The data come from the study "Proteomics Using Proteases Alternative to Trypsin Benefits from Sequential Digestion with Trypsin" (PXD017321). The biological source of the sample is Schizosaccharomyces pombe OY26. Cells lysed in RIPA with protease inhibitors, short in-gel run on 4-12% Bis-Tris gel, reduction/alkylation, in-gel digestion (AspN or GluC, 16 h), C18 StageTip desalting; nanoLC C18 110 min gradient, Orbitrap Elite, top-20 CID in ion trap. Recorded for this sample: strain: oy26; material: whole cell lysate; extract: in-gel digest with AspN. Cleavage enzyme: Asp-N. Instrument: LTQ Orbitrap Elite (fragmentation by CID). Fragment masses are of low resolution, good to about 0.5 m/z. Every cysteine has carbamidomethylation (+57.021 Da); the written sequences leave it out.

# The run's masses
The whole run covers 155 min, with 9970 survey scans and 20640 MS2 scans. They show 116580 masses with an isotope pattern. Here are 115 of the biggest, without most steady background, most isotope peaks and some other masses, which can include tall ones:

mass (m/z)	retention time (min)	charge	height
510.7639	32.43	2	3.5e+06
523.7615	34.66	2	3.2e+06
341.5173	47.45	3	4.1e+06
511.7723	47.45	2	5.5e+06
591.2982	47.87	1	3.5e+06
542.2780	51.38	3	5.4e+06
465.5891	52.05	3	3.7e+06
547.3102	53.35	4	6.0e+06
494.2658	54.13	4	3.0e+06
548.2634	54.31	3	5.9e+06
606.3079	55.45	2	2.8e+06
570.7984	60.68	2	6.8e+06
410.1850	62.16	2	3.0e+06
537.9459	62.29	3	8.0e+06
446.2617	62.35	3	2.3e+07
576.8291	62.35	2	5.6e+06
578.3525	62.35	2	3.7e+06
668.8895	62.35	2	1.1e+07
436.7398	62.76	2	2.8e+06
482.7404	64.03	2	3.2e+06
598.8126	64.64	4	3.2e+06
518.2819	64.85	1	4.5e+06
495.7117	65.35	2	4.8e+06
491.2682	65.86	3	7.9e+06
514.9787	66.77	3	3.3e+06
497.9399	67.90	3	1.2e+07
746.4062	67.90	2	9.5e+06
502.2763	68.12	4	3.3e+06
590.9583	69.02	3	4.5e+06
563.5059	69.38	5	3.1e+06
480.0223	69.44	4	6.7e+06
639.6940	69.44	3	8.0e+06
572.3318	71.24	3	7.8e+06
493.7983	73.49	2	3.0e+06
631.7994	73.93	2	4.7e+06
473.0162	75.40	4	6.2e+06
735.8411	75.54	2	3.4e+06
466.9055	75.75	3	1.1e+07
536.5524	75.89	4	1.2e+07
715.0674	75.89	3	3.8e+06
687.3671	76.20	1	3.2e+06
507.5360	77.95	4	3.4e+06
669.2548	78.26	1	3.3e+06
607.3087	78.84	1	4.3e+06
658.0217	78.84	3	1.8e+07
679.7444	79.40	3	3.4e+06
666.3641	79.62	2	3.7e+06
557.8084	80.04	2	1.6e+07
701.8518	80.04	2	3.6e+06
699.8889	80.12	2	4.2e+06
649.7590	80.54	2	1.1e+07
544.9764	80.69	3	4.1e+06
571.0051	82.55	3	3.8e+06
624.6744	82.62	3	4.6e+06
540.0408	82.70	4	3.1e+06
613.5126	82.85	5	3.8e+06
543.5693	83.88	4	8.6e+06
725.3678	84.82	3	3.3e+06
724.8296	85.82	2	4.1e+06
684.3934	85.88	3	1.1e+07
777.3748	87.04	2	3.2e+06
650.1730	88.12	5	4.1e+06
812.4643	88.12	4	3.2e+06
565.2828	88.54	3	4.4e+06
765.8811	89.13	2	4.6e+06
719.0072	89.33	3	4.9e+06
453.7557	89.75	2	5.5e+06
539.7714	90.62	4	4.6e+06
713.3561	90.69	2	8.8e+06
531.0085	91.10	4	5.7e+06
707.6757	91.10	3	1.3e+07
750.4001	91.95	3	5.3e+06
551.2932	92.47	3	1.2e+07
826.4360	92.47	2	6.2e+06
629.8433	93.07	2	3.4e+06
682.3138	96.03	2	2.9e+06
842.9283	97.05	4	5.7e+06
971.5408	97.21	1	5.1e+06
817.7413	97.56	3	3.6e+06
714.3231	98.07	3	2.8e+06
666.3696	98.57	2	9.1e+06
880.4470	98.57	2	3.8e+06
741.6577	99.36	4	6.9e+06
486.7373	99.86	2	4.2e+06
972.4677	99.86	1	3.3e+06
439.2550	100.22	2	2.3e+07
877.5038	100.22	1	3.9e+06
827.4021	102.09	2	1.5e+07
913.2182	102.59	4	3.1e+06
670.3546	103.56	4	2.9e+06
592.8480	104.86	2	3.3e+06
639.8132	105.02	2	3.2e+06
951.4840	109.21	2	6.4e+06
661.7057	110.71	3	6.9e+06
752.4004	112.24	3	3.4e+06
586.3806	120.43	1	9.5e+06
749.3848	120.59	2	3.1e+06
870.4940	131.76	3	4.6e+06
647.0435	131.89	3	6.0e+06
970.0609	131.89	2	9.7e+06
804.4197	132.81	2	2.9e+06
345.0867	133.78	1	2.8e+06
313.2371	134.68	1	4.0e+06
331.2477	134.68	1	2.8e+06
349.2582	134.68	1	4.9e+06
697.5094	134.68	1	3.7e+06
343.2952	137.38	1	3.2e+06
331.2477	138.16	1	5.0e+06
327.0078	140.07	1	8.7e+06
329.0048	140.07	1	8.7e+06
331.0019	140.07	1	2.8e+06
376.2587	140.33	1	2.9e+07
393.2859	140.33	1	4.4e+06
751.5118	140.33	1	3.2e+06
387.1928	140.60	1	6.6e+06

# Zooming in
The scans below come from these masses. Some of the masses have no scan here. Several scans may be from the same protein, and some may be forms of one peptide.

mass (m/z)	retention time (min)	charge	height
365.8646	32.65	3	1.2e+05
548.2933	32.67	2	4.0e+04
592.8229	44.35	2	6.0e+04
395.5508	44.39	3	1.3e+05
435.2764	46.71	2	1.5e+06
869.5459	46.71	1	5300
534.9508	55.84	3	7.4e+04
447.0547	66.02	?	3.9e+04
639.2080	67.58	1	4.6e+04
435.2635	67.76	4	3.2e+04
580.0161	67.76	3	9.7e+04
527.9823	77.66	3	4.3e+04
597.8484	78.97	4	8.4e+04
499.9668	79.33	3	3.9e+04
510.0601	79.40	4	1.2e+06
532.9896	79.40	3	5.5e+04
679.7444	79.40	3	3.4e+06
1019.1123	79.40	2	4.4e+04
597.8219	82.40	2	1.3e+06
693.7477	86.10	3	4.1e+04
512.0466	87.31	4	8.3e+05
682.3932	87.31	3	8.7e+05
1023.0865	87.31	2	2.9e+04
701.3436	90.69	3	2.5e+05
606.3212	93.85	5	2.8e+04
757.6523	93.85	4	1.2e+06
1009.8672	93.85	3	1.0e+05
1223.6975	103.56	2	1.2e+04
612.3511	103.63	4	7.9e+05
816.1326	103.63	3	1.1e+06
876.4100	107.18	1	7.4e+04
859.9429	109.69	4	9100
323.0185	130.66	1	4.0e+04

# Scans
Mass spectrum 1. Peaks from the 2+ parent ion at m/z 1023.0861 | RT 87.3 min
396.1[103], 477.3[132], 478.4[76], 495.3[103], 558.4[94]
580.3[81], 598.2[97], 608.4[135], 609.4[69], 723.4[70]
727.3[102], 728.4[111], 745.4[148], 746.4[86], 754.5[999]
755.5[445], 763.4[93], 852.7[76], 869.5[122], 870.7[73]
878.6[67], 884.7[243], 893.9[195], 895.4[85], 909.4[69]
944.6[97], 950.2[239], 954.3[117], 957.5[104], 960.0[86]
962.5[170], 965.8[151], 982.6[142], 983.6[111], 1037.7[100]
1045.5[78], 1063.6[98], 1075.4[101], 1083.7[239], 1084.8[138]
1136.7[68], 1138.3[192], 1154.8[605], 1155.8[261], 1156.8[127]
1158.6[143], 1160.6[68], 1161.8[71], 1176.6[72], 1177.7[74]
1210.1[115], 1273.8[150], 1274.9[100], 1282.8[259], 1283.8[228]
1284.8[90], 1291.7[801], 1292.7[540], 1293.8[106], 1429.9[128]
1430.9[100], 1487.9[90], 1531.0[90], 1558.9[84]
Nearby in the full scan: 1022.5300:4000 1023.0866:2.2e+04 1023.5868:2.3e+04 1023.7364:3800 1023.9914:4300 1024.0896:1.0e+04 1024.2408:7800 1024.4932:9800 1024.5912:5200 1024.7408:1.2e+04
Fragment ions: 558.4 (y5); 754.5 (y7 +PV); 869.5 (y8 +D); 982.6 (y9 +I); 1083.7 (y10 +T); 1154.8 (y11 +A); 1282.8 (y12 +K); 1429.9 (y13 +F); 1531.0 (y14 +T); 965.8 (y18 2+); 763.4 (b7); 962.5 (b9 +KA); 1063.6 (b10 +T); 1176.6 (b11 +I); 1291.7 (b12 +D); 1487.9 (b14 +PV); 1558.9 (b15 +A); 950.2 (b18 2+ +KVL); 1136.7 (y11-H2O); 396.1 (b4-H2O); 598.2 (b6-H2O); 745.4 (b7-H2O); 944.6 (b9-H2O); 1045.5 (b10-H2O); 1158.6 (b11-H2O); 755.5 (y7 M+1); 870.7 (y8 M+1); 983.6 (y9 M+1); 1084.8 (y10 M+1); 1155.8 (y11 M+1); 1283.8 (y12 M+1); 1292.7 (b12 M+1); 1430.9 (y13 M+1)
Matches:
- DINATTFKATIDPVAKVLK (prob. 99%)
From: Ribosome-associated molecular chaperone sks2 (sks2, Q10284)

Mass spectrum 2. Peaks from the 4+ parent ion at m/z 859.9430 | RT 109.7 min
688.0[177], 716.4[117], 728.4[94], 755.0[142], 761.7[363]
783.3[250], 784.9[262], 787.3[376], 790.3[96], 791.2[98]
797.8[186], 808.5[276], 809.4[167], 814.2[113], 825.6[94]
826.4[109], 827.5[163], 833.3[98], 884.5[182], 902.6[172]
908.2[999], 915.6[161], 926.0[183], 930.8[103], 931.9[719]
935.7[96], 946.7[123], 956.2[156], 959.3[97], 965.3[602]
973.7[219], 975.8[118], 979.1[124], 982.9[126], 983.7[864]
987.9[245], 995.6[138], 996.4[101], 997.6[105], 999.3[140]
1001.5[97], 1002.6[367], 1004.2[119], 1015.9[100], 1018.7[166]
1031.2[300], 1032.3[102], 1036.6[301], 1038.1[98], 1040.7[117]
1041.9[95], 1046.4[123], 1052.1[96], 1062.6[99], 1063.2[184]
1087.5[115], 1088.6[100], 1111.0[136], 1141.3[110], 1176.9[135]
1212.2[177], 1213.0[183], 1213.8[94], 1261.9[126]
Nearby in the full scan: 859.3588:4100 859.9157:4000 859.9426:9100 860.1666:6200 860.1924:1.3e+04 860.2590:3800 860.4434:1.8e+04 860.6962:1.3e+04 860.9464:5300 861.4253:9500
Fragment ions: 716.4 (y7); 787.3 (y8 +A); 915.6 (y9 +Q); 1036.6 (b9); 995.6 (b18 2+); 1031.2 (b19 2+ +A); 1141.3 (b21 2+ +YG); 1176.9 (b22 2+ +A); 1212.2 (b23 2+ +A); 1261.9 (b24 2+ +V); 908.2 (b26 3+ +QA); 1002.6 (b29 3+ +AVL); 931.9 (y19 2+ or b27 3+)
Matches:
- DFFDGRALNKSINPDEAVAYGAAVQAAVLTNKA (prob. 90%)
From: Ribosome-associated molecular chaperone sks2 (sks2, Q10284)

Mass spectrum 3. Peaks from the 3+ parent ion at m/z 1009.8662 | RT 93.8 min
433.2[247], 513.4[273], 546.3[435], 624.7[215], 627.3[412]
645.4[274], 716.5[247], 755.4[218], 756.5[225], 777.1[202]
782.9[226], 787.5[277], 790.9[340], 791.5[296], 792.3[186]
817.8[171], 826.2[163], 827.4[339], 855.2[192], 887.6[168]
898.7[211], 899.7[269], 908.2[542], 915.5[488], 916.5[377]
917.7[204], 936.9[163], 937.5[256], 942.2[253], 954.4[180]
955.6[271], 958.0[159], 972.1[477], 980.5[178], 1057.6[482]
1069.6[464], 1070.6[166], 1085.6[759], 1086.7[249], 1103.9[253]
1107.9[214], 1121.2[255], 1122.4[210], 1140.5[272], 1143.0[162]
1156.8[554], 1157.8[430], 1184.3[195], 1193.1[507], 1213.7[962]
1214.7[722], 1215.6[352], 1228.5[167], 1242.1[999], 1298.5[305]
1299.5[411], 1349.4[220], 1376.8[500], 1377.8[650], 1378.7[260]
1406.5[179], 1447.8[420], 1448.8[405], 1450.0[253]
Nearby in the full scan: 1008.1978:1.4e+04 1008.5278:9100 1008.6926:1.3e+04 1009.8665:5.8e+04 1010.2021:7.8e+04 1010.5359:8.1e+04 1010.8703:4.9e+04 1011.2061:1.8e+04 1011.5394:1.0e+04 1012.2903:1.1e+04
Compared with scan 2, the neutral mass is about 409.17 Da lighter. The peaks in common include that scan's y7, y8 and y9. Moved by the same mass, divided by the ion's charge: that scan's b9 to 627.3 (b6 here), b18 2+ to 790.9 (b15 2+ here), b22 2+ to 972.1 (b19 2+ here).
Fragment ions: 433.2 (y4); 546.3 (y5 +L); 645.4 (y6 +V); 716.5 (y7 +A); 787.5 (y8 +A); 915.5 (y9 +Q); 1085.6 (y11 +AV); 1213.7 (y13 +GA); 1376.8 (y14 +Y); 1447.8 (y15 +A); 513.4 (b5); 627.3 (b6 +N); 755.4 (b7 +K); 955.6 (b9 +SI); 1069.6 (b10 +N); 790.9 (b15 2+); 908.2 (b17 2+ +AY); 972.1 (b19 2+ +GA); 1121.2 (b22 2+ +AVQ); 1242.1 (b25 2+ +AAV); 1298.5 (b26 2+ +L); 937.5 (b9-H2O or b28 3+); 1156.8 (b23 2+ or y12); 1070.6 (b10 M+1); 1086.7 (y11 M+1); 1214.7 (y13 M+1); 1448.8 (y15 M+1)
Matches:
- DGRALNKSINPDEAVAYGAAVQAAVLTNKA (prob. 99%)
From: Ribosome-associated molecular chaperone sks2 (sks2, Q10284)

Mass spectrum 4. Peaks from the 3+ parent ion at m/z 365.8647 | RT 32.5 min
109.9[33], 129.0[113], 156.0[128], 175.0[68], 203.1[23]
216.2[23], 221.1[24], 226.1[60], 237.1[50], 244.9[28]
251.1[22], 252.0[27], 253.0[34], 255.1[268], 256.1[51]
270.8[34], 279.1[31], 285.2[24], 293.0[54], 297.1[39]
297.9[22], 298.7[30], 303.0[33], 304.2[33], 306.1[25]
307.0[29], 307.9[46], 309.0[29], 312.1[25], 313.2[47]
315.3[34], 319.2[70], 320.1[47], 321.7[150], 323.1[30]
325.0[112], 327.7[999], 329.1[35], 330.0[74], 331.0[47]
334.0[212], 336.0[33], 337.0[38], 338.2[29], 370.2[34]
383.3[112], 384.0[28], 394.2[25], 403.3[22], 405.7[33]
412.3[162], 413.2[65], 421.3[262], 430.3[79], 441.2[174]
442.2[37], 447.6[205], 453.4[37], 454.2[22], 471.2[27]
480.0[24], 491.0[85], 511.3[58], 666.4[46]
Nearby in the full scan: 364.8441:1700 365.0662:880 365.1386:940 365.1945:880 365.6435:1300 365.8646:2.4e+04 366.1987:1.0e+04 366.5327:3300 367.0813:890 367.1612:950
Fragment ions: 156.0 (y1 +H); 255.1 (y2 +V); 370.2 (y3 +D); 441.2 (y4 +A); 666.4 (y6 +PK); 334.0 (y6 2+); 383.3 (y7 2+ +V); 447.6 (y8 2+ +K); 491.0 (y9 2+ +S); 327.7 (y9 3+); 203.1 (b2 +DS); 430.3 (b4 +KV); 421.3 (b8 2+); 412.3 (b4-H2O or b8-H2O 2+); 442.2 (y4 M+1)
Matches:
- DSKVPKADVH (prob. 99%)
From: Ribosome-associated molecular chaperone sks2 (sks2, Q10284)

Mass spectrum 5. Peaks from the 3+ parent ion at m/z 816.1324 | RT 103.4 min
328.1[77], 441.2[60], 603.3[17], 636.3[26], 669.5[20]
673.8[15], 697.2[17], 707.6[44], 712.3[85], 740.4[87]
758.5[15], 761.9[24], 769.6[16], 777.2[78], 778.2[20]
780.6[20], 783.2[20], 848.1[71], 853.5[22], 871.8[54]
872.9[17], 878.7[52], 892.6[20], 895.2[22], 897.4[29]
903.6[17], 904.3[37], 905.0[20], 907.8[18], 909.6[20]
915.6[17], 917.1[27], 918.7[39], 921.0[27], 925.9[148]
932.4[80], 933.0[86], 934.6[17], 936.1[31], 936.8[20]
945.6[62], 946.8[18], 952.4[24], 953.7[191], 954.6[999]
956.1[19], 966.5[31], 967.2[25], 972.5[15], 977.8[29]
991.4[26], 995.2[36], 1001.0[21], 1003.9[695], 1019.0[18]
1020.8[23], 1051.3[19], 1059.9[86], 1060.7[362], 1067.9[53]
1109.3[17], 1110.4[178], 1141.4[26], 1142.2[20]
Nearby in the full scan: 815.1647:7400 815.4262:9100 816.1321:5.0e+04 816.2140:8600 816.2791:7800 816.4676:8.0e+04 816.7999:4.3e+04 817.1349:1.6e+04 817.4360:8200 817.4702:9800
Fragment ions: 1110.4 (y9); 853.5 (y14 2+); 925.9 (y16 2+ +GS); 953.7 (y17 2+ +G); 1003.9 (y18 2+ +V); 1059.9 (y19 2+ +L); 740.4 (y20 3+ +V); 328.1 (b3 +DIV); 441.2 (b4 +L); 966.5 (b18 2+); 712.3 (b20 3+ +SD); 1141.4 (b21 2+ +F)
Matches:
- DIVLVGGSTRIPKVQRLVSDFF (prob. 99%)
From: Ribosome-associated molecular chaperone sks2 (sks2, Q10284)

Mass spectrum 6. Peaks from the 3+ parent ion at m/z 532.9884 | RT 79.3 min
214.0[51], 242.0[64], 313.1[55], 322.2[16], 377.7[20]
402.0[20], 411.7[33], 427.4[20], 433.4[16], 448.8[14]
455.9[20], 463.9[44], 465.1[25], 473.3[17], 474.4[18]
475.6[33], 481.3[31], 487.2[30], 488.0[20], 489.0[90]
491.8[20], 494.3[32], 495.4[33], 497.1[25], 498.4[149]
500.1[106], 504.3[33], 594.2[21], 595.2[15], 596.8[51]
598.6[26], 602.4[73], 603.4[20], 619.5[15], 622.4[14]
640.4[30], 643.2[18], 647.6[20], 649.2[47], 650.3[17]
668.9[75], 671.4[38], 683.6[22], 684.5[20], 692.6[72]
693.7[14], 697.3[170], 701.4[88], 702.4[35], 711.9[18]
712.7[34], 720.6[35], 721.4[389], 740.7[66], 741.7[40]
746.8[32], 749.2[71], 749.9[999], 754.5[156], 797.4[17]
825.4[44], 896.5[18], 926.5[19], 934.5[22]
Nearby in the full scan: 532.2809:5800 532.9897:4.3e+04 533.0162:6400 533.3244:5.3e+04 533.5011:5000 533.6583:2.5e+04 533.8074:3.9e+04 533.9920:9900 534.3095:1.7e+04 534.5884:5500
Fragment ions: 602.4 (y5); 701.4 (y6 +V); 463.9 (y8 2+ +PK); 598.6 (y10 2+ +RI); 649.2 (y11 2+ +T); 692.6 (y12 2+ +S); 721.4 (y13 2+ +G); 749.9 (y14 2+ +G); 500.1 (y14 3+); 214.0 (b3 +VGG); 671.4 (b7); 498.4 (b10 2+ +PKV); 697.3 (b13 2+ +QRL); 603.4 (y5 M+1); 702.4 (y6 M+1)
Matches:
- VGGSTRIPKVQRLVS (prob. 99%)
From: Ribosome-associated molecular chaperone sks2 (sks2, Q10284)

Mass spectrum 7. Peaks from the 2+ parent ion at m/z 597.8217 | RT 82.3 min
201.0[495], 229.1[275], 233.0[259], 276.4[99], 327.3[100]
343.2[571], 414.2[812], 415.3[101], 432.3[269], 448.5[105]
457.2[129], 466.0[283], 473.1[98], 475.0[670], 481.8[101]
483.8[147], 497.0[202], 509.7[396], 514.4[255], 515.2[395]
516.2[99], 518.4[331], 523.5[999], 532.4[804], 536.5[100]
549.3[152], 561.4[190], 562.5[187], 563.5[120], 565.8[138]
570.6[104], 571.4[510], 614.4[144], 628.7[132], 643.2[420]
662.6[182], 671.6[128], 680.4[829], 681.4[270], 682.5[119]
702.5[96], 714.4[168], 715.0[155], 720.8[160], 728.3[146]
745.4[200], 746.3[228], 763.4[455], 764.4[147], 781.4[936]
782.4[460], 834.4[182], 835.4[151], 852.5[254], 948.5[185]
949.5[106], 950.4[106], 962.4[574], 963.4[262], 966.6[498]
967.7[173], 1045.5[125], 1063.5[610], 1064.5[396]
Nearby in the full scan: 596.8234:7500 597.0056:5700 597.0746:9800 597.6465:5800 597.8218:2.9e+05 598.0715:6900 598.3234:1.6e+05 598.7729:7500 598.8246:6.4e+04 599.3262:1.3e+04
Relative to scan 1, this peptide measures about 850.53 Da lighter. Recurring here: scan 1's b7, b9 and b10. Moved by the same mass: scan 1's y10 to 233.0 (y2 here), y12 to 432.3 (y4 here), y14 to 680.4 (y6 here).
Fragment ions: 233.0 (y2 +TI); 432.3 (y4 +KA); 680.4 (y6 +TF); 781.4 (y7 +T); 852.5 (y8 +A); 966.6 (y9 +N); 483.8 (y9 2+); 229.1 (b2 +DI); 343.2 (b3 +N); 414.2 (b4 +A); 515.2 (b5 +T); 763.4 (b7 +TF); 962.4 (b9 +KA); 1063.5 (b10 +T); 532.4 (b10 2+); 561.4 (y5-H2O); 834.4 (y8-H2O); 948.5 (y9-H2O); 745.4 (b7-H2O); 746.3 (b7-NH3); 1045.5 (b10-H2O); 201.0 (a2); 415.3 (b4 M+1); 516.2 (b5 M+1); 681.4 (y6 M+1); 782.4 (y7 M+1); 963.4 (b9 M+1); 967.7 (y9 M+1); 1064.5 (b10 M+1)
Matches:
- DINATTFKATI (prob. 99%)
From: Ribosome-associated molecular chaperone sks2 (sks2, Q10284)

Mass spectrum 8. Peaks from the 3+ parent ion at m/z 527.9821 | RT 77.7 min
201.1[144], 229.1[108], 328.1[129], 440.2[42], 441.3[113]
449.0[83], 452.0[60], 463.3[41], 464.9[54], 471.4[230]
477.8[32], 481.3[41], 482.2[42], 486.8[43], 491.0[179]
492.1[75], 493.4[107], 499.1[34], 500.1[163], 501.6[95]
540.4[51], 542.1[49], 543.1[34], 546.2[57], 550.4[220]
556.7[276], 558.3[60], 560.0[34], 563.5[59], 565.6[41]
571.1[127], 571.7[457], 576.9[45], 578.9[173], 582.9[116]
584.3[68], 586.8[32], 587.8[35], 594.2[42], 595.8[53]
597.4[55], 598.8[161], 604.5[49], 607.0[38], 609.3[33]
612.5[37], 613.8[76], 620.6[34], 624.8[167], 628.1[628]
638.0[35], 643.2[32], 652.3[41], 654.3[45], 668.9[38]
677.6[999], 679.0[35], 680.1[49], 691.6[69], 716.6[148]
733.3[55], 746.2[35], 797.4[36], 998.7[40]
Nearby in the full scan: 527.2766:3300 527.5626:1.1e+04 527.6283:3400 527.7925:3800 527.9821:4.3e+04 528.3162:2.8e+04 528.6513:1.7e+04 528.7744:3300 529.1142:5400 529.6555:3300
Against scan 5, the neutral mass is about 864.45 Da lighter. The peaks in common include scan 5's b3 and b4. Moved by the same mass, divided by the ion's charge: scan 5's y16 2+ to 493.4 (y9 2+ here), y18 2+ to 571.7 (y11 2+ here), y19 2+ to 628.1 (y12 2+ here).
Fragment ions: 471.4 (y4); 584.3 (y5 +I); 464.9 (y8 2+ +STR); 493.4 (y9 2+ +G); 571.7 (y11 2+ +VG); 628.1 (y12 2+ +L); 677.6 (y13 2+ +V); 229.1 (b2 +DI); 328.1 (b3 +V); 441.3 (b4 +L); 540.4 (b5 +V); 597.4 (b6 +G); 654.3 (b7 +G); 998.7 (b10 +STR); 500.1 (b10 2+); 556.7 (b11 2+ +I); 491.0 (b10-H2O 2+); 201.1 (a2)
Matches:
- DIVLVGGSTRIPKVQ (prob. 99%)
From: Ribosome-associated molecular chaperone sks2 (sks2, Q10284) (or a close relative)

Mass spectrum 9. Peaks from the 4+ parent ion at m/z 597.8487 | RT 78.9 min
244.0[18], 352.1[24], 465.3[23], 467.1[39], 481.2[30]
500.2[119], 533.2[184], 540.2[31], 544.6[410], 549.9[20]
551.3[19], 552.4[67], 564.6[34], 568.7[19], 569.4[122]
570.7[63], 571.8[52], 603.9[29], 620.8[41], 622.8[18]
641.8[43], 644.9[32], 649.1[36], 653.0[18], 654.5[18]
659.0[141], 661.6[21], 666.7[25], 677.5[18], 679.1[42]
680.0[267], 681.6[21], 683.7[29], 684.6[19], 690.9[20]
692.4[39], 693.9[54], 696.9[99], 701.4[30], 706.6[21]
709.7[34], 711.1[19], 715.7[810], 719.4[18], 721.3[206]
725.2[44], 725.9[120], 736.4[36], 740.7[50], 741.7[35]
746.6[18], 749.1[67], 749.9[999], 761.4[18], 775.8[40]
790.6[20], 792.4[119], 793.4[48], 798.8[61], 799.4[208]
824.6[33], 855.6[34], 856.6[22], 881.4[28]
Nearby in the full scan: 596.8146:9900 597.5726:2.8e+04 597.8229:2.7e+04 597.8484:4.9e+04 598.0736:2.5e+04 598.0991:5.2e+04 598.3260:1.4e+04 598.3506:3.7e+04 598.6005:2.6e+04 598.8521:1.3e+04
Compared with scan 6, this peptide measures about 791.42 Da heavier. Shared peaks include scan 6's y6, y11 2+, y12 2+, y13 2+, y14 2+ and y14 3+.
Fragment ions: 701.4 (y6); 649.1 (y11 2+); 692.4 (y12 2+ +S); 721.3 (y13 2+ +G); 749.9 (y14 2+ +G); 500.2 (y14 3+); 799.4 (y15 2+ +V); 533.2 (y15 3+); 855.6 (y16 2+ +L); 680.0 (y19 3+ +DIV); 725.9 (y20 3+ +H); 352.1 (b3 +DVH); 467.1 (b4 +D); 792.4 (b7 +IVL); 793.4 (b7 M+1)
Matches:
- DVHDIVLVGGSTRIPKVQRLVS (prob. 99%)
From: Ribosome-associated molecular chaperone sks2 (sks2, Q10284)

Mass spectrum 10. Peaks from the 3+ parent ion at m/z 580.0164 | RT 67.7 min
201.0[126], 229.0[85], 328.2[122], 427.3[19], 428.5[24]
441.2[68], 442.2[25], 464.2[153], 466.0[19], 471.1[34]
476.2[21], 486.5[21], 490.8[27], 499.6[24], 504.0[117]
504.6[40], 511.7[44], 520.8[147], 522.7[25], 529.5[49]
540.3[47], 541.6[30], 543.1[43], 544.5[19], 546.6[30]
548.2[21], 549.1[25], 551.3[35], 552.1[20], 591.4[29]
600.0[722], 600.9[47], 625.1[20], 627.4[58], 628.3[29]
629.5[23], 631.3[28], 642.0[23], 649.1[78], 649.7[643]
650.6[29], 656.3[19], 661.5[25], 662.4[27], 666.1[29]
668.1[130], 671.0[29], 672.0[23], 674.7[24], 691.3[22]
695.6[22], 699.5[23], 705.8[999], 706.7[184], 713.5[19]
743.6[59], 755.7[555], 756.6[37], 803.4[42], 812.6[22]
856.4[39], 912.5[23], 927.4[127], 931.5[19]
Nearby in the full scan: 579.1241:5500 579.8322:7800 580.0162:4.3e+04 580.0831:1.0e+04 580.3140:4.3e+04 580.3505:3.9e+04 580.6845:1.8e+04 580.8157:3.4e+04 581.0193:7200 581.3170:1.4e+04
Against scan 8, the neutral mass is about 156.10 Da heavier. The peaks in common include scan 8's b2, b3, b4 and b5. Moved by the same mass, divided by the ion's charge: that scan's y4 to 627.4 (y5 here), y11 2+ to 649.7 (y12 2+ here), y12 2+ to 705.8 (y13 2+ here), y13 2+ to 755.7 (y14 2+ here).
Fragment ions: 627.4 (y5); 600.0 (y11 2+); 649.7 (y12 2+ +V); 705.8 (y13 2+ +L); 755.7 (y14 2+ +V); 504.0 (y14 3+); 229.0 (b2 +DI); 328.2 (b3 +V); 441.2 (b4 +L); 540.3 (b5 +V); 201.0 (a2); 442.2 (b4 M+1); 628.3 (y5 M+1)
Matches:
- DIVLVGGSTRIPKVQR (prob. 90%)
From: Ribosome-associated molecular chaperone sks2 (sks2, Q10284)

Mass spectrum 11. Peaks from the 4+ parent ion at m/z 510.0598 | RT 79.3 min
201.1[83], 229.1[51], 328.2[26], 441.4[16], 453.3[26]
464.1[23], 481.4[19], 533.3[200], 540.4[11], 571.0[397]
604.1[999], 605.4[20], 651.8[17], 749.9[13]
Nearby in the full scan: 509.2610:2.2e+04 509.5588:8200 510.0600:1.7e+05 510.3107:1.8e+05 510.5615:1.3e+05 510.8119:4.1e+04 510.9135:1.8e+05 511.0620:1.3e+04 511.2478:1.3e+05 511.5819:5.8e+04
Against scan 10, the neutral mass is about 299.18 Da heavier. The peaks in common include scan 10's b2, b3, b4 and b5. Moved by the same mass, divided by the ion's charge: scan 10's y14 3+ to 604.1 (y17 3+ here).
Fragment ions: 464.1 (y8 2+); 533.3 (y15 3+); 571.0 (y16 3+ +L); 604.1 (y17 3+ +V); 229.1 (b2 +DI); 328.2 (b3 +V); 441.4 (b4 +L); 540.4 (b5 +V); 201.1 (a2)
Matches:
- DIVLVGGSTRIPKVQRLVS (prob. 90%)
From: Ribosome-associated molecular chaperone sks2 (sks2, Q10284)

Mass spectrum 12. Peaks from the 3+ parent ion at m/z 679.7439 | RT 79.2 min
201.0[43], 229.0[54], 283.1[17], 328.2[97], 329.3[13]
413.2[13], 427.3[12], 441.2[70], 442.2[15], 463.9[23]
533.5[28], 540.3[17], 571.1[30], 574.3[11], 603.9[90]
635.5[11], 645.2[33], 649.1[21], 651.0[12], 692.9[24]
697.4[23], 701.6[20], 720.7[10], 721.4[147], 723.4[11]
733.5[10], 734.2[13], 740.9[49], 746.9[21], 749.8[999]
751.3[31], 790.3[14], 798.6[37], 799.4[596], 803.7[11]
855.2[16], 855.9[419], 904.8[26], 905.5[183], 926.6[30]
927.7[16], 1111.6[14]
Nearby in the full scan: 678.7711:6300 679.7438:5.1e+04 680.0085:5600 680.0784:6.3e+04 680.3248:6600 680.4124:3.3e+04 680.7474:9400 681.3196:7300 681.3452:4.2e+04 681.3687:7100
Same neutral mass as scan 11, in a different charge state and at about the same time. Recurring here: scan 11's b2, b3, b4, y8 2+ and y17 3+.
Fragment ions: 701.6 (y6); 926.6 (y8 +PK); 463.9 (y8 2+); 649.1 (y11 2+ +TRI); 692.9 (y12 2+ +S); 721.4 (y13 2+ +G); 749.8 (y14 2+ +G); 799.4 (y15 2+ +V); 855.9 (y16 2+ +L); 905.5 (y17 2+ +V); 603.9 (y17 3+); 229.0 (b2 +DI); 328.2 (b3 +V); 441.2 (b4 +L); 201.0 (a2); 442.2 (b4 M+1); 927.7 (y8 M+1)
Matches:
- DIVLVGGSTRIPKVQRLVS (prob. 99%)
From: Ribosome-associated molecular chaperone sks2 (sks2, Q10284)

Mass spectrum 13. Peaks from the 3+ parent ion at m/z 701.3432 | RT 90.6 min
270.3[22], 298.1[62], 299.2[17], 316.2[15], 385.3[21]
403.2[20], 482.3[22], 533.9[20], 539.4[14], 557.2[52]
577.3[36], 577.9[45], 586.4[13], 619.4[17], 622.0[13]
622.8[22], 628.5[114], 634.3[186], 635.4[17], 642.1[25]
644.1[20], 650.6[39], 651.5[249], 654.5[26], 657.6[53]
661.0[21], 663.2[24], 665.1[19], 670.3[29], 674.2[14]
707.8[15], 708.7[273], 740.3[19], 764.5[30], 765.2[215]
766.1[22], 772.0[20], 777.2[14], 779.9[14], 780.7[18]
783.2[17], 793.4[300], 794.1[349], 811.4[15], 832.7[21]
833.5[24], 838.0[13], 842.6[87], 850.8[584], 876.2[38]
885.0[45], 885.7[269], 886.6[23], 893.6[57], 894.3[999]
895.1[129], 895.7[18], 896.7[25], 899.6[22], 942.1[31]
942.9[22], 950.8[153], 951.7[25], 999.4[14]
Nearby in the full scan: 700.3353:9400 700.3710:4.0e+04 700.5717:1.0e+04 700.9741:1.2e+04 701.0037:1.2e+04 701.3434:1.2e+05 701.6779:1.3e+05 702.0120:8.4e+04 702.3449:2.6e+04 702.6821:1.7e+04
Fragment ions: 577.3 (y10 2+); 708.7 (y12 2+ +DF); 765.2 (y13 2+ +I); 793.4 (y14 2+ +G); 850.8 (y15 2+ +N); 894.3 (y16 2+ +S); 950.8 (y17 2+ +L); 634.3 (y17 3+); 403.2 (b4); 298.1 (b3-H2O); 557.2 (b6-NH3); 670.3 (b7-NH3)
Matches:
- DSLSNGIDFSSSITRARFE (prob. 99%)
From: Ribosome-associated molecular chaperone sks2 (sks2, Q10284)

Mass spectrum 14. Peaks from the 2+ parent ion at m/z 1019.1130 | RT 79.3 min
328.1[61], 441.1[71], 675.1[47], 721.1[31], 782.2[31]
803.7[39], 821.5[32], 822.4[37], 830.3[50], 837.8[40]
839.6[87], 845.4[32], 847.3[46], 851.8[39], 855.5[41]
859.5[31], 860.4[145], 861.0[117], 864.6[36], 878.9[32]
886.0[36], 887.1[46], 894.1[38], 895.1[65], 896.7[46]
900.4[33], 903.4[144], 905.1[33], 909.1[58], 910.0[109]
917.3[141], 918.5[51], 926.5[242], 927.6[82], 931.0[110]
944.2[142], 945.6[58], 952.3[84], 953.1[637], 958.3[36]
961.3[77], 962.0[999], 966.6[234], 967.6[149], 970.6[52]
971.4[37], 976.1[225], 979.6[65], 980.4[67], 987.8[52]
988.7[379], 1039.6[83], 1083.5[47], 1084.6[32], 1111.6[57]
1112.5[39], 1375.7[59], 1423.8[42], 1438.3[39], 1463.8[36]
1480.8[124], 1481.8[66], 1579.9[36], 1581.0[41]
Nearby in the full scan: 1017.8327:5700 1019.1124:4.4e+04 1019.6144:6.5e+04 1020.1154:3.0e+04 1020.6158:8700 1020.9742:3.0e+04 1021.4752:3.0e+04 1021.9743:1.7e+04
Same neutral mass as scan 12, at another charge and at about the same time. Shared peaks include that scan's b3, b4, y8, y13 2+, y16 2+ and y17 2+.
Fragment ions: 926.5 (y8); 1039.6 (y9 +I); 721.1 (y13 2+); 855.5 (y16 2+ +LVG); 905.1 (y17 2+ +V); 962.0 (y18 2+ +I); 328.1 (b3 +DIV); 441.1 (b4 +L); 1111.6 (b11); 860.4 (b16 2+); 917.3 (b17 2+ +L); 966.6 (b18 2+ +V); 1423.8 (y13-NH3); 1480.8 (y14-NH3); 1579.9 (y15-NH3); 970.6 (a10); 927.6 (y8 M+1); 1112.5 (b11 M+1); 1481.8 (y14-NH3 M+1); 1581.0 (y15-NH3 M+1)
Matches:
- DIVLVGGSTRIPKVQRLVS (prob. 99%)
From: Ribosome-associated molecular chaperone sks2 (sks2, Q10284)

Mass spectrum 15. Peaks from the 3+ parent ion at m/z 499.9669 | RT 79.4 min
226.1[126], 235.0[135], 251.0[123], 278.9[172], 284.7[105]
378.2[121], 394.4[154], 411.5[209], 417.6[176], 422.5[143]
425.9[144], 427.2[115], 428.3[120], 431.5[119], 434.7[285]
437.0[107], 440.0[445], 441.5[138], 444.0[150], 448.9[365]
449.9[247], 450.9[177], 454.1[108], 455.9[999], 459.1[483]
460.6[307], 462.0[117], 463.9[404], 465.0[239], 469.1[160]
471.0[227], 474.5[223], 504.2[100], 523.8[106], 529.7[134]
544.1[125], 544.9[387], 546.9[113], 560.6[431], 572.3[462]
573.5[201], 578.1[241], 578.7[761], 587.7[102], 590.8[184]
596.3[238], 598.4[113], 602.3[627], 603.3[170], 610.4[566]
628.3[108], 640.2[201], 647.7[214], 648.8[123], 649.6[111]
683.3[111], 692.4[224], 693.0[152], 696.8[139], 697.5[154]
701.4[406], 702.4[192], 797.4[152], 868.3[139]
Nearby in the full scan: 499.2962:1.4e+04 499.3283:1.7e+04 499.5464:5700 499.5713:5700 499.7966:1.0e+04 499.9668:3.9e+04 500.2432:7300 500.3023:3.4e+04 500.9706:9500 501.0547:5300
Against scan 6, the neutral mass is about 99.06 Da lighter. The peaks in common include that scan's y5, y6, y8 2+, y10 2+ and y12 2+. Moved by the same mass, divided by the ion's charge: that scan's b7 to 572.3 (b6 here), b10 2+ to 448.9 (b9 2+ here).
Fragment ions: 602.3 (y5); 701.4 (y6 +V); 463.9 (y8 2+ +PK); 598.4 (y10 2+ +RI); 692.4 (y12 2+ +ST); 459.1 (b5); 572.3 (b6 +I); 797.4 (b8 +PK); 448.9 (b9 2+ +V); 590.8 (b11 2+ +QR); 696.8 (b13 2+ +LV); 683.3 (y6-H2O or y12-H2O 2+); 573.5 (b6 M+1); 603.3 (y5 M+1); 702.4 (y6 M+1)
Matches:
- GGSTRIPKVQRLVS (prob. 99%)
From: Ribosome-associated molecular chaperone sks2 (sks2, Q10284)

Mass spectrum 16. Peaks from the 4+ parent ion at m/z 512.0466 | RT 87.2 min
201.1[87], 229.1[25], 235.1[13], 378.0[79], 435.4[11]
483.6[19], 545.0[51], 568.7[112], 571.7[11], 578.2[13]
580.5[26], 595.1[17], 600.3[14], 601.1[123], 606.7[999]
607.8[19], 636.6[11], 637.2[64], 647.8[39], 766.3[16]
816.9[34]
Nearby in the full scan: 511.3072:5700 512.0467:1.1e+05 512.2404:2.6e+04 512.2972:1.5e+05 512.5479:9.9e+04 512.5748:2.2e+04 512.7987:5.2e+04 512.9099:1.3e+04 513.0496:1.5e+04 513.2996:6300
Fragment ions: 378.0 (y7 2+); 816.9 (y15 2+); 545.0 (y15 3+); 568.7 (y16 3+ +A); 606.7 (y17 3+ +N); 229.1 (b2 +DI); 637.2 (b12-H2O 2+); 201.1 (a2)
Matches:
- DINATTFKATIDPVAKVLK (prob. 90%)
From: Ribosome-associated molecular chaperone sks2 (sks2, Q10284)

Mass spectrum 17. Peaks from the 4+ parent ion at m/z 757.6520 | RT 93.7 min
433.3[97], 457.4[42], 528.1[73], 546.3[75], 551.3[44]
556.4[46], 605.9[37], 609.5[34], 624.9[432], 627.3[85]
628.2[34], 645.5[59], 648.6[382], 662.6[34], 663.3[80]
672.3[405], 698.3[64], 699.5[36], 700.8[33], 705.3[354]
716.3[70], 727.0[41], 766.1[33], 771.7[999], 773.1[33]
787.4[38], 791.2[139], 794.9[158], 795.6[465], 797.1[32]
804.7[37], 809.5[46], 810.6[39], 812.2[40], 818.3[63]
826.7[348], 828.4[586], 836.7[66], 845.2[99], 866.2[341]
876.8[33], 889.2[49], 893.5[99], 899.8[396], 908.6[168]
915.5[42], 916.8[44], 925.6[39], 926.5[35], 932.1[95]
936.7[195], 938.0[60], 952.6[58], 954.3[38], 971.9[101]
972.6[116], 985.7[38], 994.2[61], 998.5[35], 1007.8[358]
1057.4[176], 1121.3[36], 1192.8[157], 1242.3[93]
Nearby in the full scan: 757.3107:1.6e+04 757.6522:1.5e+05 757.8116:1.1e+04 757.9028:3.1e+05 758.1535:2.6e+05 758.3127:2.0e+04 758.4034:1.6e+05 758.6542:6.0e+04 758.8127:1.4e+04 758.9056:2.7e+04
The same neutral mass as scan 3, at another charge and at about the same time. Shared peaks include that scan's b15 2+, b22 2+, y4, y5, y6, y7, y8 and y9.
Fragment ions: 433.3 (y4); 546.3 (y5 +L); 645.5 (y6 +V); 716.3 (y7 +A); 787.4 (y8 +A); 915.5 (y9 +Q); 809.5 (y17 2+); 627.3 (b6); 791.2 (b15 2+); 826.7 (b16 2+ +A); 936.7 (b18 2+ +YG); 624.9 (b18 3+); 648.6 (b19 3+ +A); 1007.8 (b20 2+ +A); 672.3 (b20 3+); 1057.4 (b21 2+ +V); 705.3 (b21 3+); 1121.3 (b22 2+ +Q); 771.7 (b23 3+ +A); 828.4 (b25 3+ +AV); 866.2 (b26 3+ +L); 899.8 (b27 3+ +T); 971.9 (b19 2+ or y29 3+); 628.2 (b6 M+1)
Matches:
- DGRALNKSINPDEAVAYGAAVQAAVLTNKA (prob. 99%)
From: Ribosome-associated molecular chaperone sks2 (sks2, Q10284)

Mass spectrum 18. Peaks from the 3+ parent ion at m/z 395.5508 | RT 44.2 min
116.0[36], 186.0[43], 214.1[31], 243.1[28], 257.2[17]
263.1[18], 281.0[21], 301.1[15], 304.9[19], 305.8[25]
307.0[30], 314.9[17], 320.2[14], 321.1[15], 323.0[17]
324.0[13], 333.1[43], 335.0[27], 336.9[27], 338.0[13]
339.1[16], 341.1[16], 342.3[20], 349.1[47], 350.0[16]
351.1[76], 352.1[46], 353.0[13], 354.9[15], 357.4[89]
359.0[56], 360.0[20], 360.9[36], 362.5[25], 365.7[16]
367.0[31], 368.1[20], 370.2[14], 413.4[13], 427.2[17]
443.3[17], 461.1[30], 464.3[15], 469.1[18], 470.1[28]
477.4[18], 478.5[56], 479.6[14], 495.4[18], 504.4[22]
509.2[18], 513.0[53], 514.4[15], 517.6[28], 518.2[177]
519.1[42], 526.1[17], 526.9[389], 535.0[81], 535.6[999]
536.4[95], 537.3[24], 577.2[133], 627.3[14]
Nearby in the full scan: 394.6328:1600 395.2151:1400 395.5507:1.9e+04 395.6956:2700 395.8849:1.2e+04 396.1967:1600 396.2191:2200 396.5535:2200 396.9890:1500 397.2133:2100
Fragment ions: 116.0 (y1 +P); 336.9 (y6 2+); 478.5 (b9 2+); 357.4 (y10 3+ or b10 3+); 535.0 (y10 2+ or b10 2+)
Matches:
- DGRALNKSINP (prob. 90%)
From: Ribosome-associated molecular chaperone sks2 (sks2, Q10284)

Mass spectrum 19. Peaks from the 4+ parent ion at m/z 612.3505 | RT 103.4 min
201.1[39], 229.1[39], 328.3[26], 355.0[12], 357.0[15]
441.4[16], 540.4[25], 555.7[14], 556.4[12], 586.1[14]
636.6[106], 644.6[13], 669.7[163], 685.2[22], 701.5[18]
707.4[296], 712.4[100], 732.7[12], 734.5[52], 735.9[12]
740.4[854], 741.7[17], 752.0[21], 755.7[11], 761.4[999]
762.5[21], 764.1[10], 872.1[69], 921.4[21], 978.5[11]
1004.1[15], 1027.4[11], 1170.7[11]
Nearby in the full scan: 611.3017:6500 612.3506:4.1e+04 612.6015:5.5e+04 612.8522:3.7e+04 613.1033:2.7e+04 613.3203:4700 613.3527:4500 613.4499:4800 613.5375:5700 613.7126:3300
Same neutral mass as scan 5, in a different charge state and at about the same time. Recurring here: scan 5's b3, b4, b20 3+ and y20 3+.
Fragment ions: 636.6 (y17 3+); 669.7 (y18 3+ +V); 707.4 (y19 3+ +L); 740.4 (y20 3+ +V); 229.1 (b2 +DI); 328.3 (b3 +V); 441.4 (b4 +L); 540.4 (b5 +V); 712.4 (b20 3+); 761.4 (b21 3+ +F); 201.1 (a2)
Matches:
- DIVLVGGSTRIPKVQRLVSDFF (prob. 90%)
From: Ribosome-associated molecular chaperone sks2 (sks2, Q10284)

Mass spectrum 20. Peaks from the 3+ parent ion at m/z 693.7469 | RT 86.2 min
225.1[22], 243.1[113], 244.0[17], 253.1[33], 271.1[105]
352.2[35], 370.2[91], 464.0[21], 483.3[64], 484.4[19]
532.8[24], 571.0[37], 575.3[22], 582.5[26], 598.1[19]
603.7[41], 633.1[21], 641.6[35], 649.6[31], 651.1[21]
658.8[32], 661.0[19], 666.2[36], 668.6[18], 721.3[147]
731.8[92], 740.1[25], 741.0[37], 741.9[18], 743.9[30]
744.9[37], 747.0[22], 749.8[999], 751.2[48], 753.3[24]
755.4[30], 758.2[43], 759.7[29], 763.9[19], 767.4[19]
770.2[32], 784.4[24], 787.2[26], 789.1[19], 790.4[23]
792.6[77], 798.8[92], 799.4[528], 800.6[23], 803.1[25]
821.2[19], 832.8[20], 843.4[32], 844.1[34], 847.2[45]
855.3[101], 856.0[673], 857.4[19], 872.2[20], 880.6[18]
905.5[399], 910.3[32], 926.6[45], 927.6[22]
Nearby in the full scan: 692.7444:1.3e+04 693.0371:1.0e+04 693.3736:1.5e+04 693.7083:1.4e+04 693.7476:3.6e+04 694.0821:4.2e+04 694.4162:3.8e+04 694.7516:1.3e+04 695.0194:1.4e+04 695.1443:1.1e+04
Fragment ions: 926.6 (y8); 721.3 (y13 2+); 749.8 (y14 2+ +G); 799.4 (y15 2+ +V); 856.0 (y16 2+ +L); 905.5 (y17 2+ +V); 271.1 (b2 +(+42.01)-DI); 370.2 (b3 +V); 483.3 (b4 +L); 253.1 (b2-H2O); 352.2 (b3-H2O); 243.1 (a2); 484.4 (b4 M+1); 927.6 (y8 M+1)
Matches:
- (+42.01)-DIVLVGGSTRIPKVQRLVS (prob. 35%)
- something unlisted (prob. 65%)
From: Ribosome-associated molecular chaperone sks2 (sks2, Q10284), if the peptide is right

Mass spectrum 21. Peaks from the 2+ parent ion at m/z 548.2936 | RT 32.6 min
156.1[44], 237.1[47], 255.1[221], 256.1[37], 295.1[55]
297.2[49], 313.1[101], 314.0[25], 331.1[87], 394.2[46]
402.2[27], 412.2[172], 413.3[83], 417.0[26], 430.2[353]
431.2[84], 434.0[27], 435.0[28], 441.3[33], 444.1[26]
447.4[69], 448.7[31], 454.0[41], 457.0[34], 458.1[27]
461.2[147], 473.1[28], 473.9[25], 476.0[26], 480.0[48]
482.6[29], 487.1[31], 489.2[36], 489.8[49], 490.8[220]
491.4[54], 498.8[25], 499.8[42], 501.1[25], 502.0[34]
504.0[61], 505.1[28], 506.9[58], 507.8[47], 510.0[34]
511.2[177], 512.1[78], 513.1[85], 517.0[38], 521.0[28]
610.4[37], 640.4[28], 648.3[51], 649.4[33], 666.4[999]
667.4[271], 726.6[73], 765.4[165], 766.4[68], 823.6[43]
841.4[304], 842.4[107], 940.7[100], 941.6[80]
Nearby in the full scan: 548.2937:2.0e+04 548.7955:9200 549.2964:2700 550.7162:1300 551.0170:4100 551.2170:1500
Same neutral mass as scan 4, at another charge and at about the same time. The peaks in common include that scan's b4, y1, y2, y4, y6 and y9 2+.
Fragment ions: 156.1 (y1 +H); 255.1 (y2 +V); 441.3 (y4 +AD); 666.4 (y6 +PK); 765.4 (y7 +V); 490.8 (y9 2+ +SK); 331.1 (b3 +DSK); 430.2 (b4 +V); 841.4 (b8); 237.1 (y2-H2O); 648.3 (y6-H2O); 313.1 (b3-H2O); 412.2 (b4-H2O); 402.2 (a4); 431.2 (b4 M+1); 667.4 (y6 M+1); 766.4 (y7 M+1); 842.4 (b8 M+1)
Matches:
- DSKVPKADVH (prob. 99%)
From: Ribosome-associated molecular chaperone sks2 (sks2, Q10284)

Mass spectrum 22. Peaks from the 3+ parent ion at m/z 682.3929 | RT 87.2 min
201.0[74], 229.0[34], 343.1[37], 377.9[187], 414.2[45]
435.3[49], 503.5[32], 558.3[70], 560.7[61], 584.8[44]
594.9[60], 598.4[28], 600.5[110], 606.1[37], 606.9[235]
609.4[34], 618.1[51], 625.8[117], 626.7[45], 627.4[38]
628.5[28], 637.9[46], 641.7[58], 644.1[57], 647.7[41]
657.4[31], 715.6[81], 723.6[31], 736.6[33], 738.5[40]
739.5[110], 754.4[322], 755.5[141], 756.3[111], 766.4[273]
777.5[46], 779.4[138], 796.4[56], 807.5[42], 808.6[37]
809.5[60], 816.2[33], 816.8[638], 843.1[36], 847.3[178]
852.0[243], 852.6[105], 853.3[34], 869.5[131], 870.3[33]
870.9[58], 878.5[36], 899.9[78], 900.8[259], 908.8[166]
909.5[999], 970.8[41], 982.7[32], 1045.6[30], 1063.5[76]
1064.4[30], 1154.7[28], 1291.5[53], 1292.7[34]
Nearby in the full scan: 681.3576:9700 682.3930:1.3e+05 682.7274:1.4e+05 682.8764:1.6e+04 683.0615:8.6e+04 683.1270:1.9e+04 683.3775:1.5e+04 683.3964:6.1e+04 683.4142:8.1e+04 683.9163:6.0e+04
Same neutral mass as scan 16, in a different charge state and at about the same time. The peaks in common include scan 16's b2, y7 2+ and y15 2+.
Fragment ions: 558.3 (y5); 657.4 (y6 +V); 754.4 (y7 +P); 377.9 (y7 2+); 869.5 (y8 +D); 435.3 (y8 2+); 982.7 (y9 +I); 1154.7 (y11 +AT); 715.6 (y13 2+ +FK); 766.4 (y14 2+ +T); 816.8 (y15 2+ +T); 852.0 (y16 2+ +A); 909.5 (y17 2+ +N); 229.0 (b2 +DI); 343.1 (b3 +N); 414.2 (b4 +A); 1063.5 (b10); 1291.5 (b12 +ID); 600.5 (y17-H2O 3+); 1045.6 (b10-H2O); 201.0 (a2); 755.5 (y7 M+1); 870.3 (y8 M+1); 1064.4 (b10 M+1); 1292.7 (b12 M+1)
Matches:
- DINATTFKATIDPVAKVLK (prob. 99%)
From: Ribosome-associated molecular chaperone sks2 (sks2, Q10284)

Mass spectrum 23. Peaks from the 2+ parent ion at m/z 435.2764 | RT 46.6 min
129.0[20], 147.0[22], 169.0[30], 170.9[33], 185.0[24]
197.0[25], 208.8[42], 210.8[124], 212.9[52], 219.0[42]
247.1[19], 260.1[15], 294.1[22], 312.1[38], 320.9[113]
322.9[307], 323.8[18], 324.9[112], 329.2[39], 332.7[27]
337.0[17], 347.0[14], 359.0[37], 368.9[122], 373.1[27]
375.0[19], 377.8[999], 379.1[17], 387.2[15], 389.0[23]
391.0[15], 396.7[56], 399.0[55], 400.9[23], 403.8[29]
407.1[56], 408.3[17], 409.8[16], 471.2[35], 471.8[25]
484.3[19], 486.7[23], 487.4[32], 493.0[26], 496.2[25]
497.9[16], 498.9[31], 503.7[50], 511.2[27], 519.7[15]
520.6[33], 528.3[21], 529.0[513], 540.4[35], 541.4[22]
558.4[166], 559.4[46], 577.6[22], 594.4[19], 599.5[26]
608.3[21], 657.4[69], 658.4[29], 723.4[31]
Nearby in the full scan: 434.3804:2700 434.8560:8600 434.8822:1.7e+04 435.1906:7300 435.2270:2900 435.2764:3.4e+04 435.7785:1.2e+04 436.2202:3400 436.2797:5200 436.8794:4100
Against scan 22, this peptide measures about 1175.62 Da lighter. The peaks in common include that scan's y5, y6 and y7 2+.
Fragment ions: 147.0 (y1 +K); 487.4 (y4 +KVL); 558.4 (y5 +A); 657.4 (y6 +V); 377.8 (y7 2+ +P); 312.1 (b3 +DPV); 511.2 (b5 +AK); 723.4 (b7 +VL); 294.1 (b3-H2O); 185.0 (a2); 559.4 (y5 M+1); 658.4 (y6 M+1)
Matches:
- DPVAKVLK (prob. 99%)
From: Ribosome-associated molecular chaperone sks2 (sks2, Q10284)

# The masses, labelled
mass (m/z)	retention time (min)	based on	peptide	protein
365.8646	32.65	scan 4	DSKVPKADVH	sks2
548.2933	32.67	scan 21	DSKVPKADVH	sks2
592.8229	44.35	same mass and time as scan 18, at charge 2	DGRALNKSINP	sks2
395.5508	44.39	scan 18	DGRALNKSINP	sks2
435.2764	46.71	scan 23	DPVAKVLK	sks2
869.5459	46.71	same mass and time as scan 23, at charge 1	DPVAKVLK	sks2
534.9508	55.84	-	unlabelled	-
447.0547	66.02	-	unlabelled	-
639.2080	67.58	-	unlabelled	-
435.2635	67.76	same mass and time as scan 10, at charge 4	DIVLVGGSTRIPKVQR	sks2
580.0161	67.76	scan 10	DIVLVGGSTRIPKVQR	sks2
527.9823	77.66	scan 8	DIVLVGGSTRIPKVQ	sks2 (or a close relative)
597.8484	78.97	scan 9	DVHDIVLVGGSTRIPKVQRLVS	sks2
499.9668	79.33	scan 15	GGSTRIPKVQRLVS	sks2
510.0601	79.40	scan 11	DIVLVGGSTRIPKVQRLVS	sks2
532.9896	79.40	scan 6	VGGSTRIPKVQRLVS	sks2
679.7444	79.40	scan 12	DIVLVGGSTRIPKVQRLVS	sks2
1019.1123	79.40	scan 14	DIVLVGGSTRIPKVQRLVS	sks2
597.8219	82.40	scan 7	DINATTFKATI	sks2
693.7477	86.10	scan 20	(+42.01)-DIVLVGGSTRIPKVQRLVS (only a guess)	sks2, if the peptide is right
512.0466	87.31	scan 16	DINATTFKATIDPVAKVLK	sks2
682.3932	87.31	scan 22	DINATTFKATIDPVAKVLK	sks2
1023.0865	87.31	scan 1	DINATTFKATIDPVAKVLK	sks2
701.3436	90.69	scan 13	DSLSNGIDFSSSITRARFE	sks2
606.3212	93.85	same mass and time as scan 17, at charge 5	DGRALNKSINPDEAVAYGAAVQAAVLTNKA	sks2
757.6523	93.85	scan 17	DGRALNKSINPDEAVAYGAAVQAAVLTNKA	sks2
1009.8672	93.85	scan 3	DGRALNKSINPDEAVAYGAAVQAAVLTNKA	sks2
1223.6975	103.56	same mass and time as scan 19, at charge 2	DIVLVGGSTRIPKVQRLVSDFF	sks2
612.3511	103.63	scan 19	DIVLVGGSTRIPKVQRLVSDFF	sks2
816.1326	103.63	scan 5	DIVLVGGSTRIPKVQRLVSDFF	sks2
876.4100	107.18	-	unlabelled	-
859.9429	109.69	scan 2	DFFDGRALNKSINPDEAVAYGAAVQAAVLTNKA	sks2
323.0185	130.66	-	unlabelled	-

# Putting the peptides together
- Scans 1, 2, 3, 4, 5, 6, 7, 8, 9, 10, 11, 12, 13, 14, 15, 16, 17, 18, 19, 21, 22 and 23: 15 peptides of Ribosome-associated molecular chaperone sks2 (sks2, Q10284). These scans cover residues 287-386 of its 613 residues. 1 of the peptides could also come from a close relative. Scan 20 may belong here too.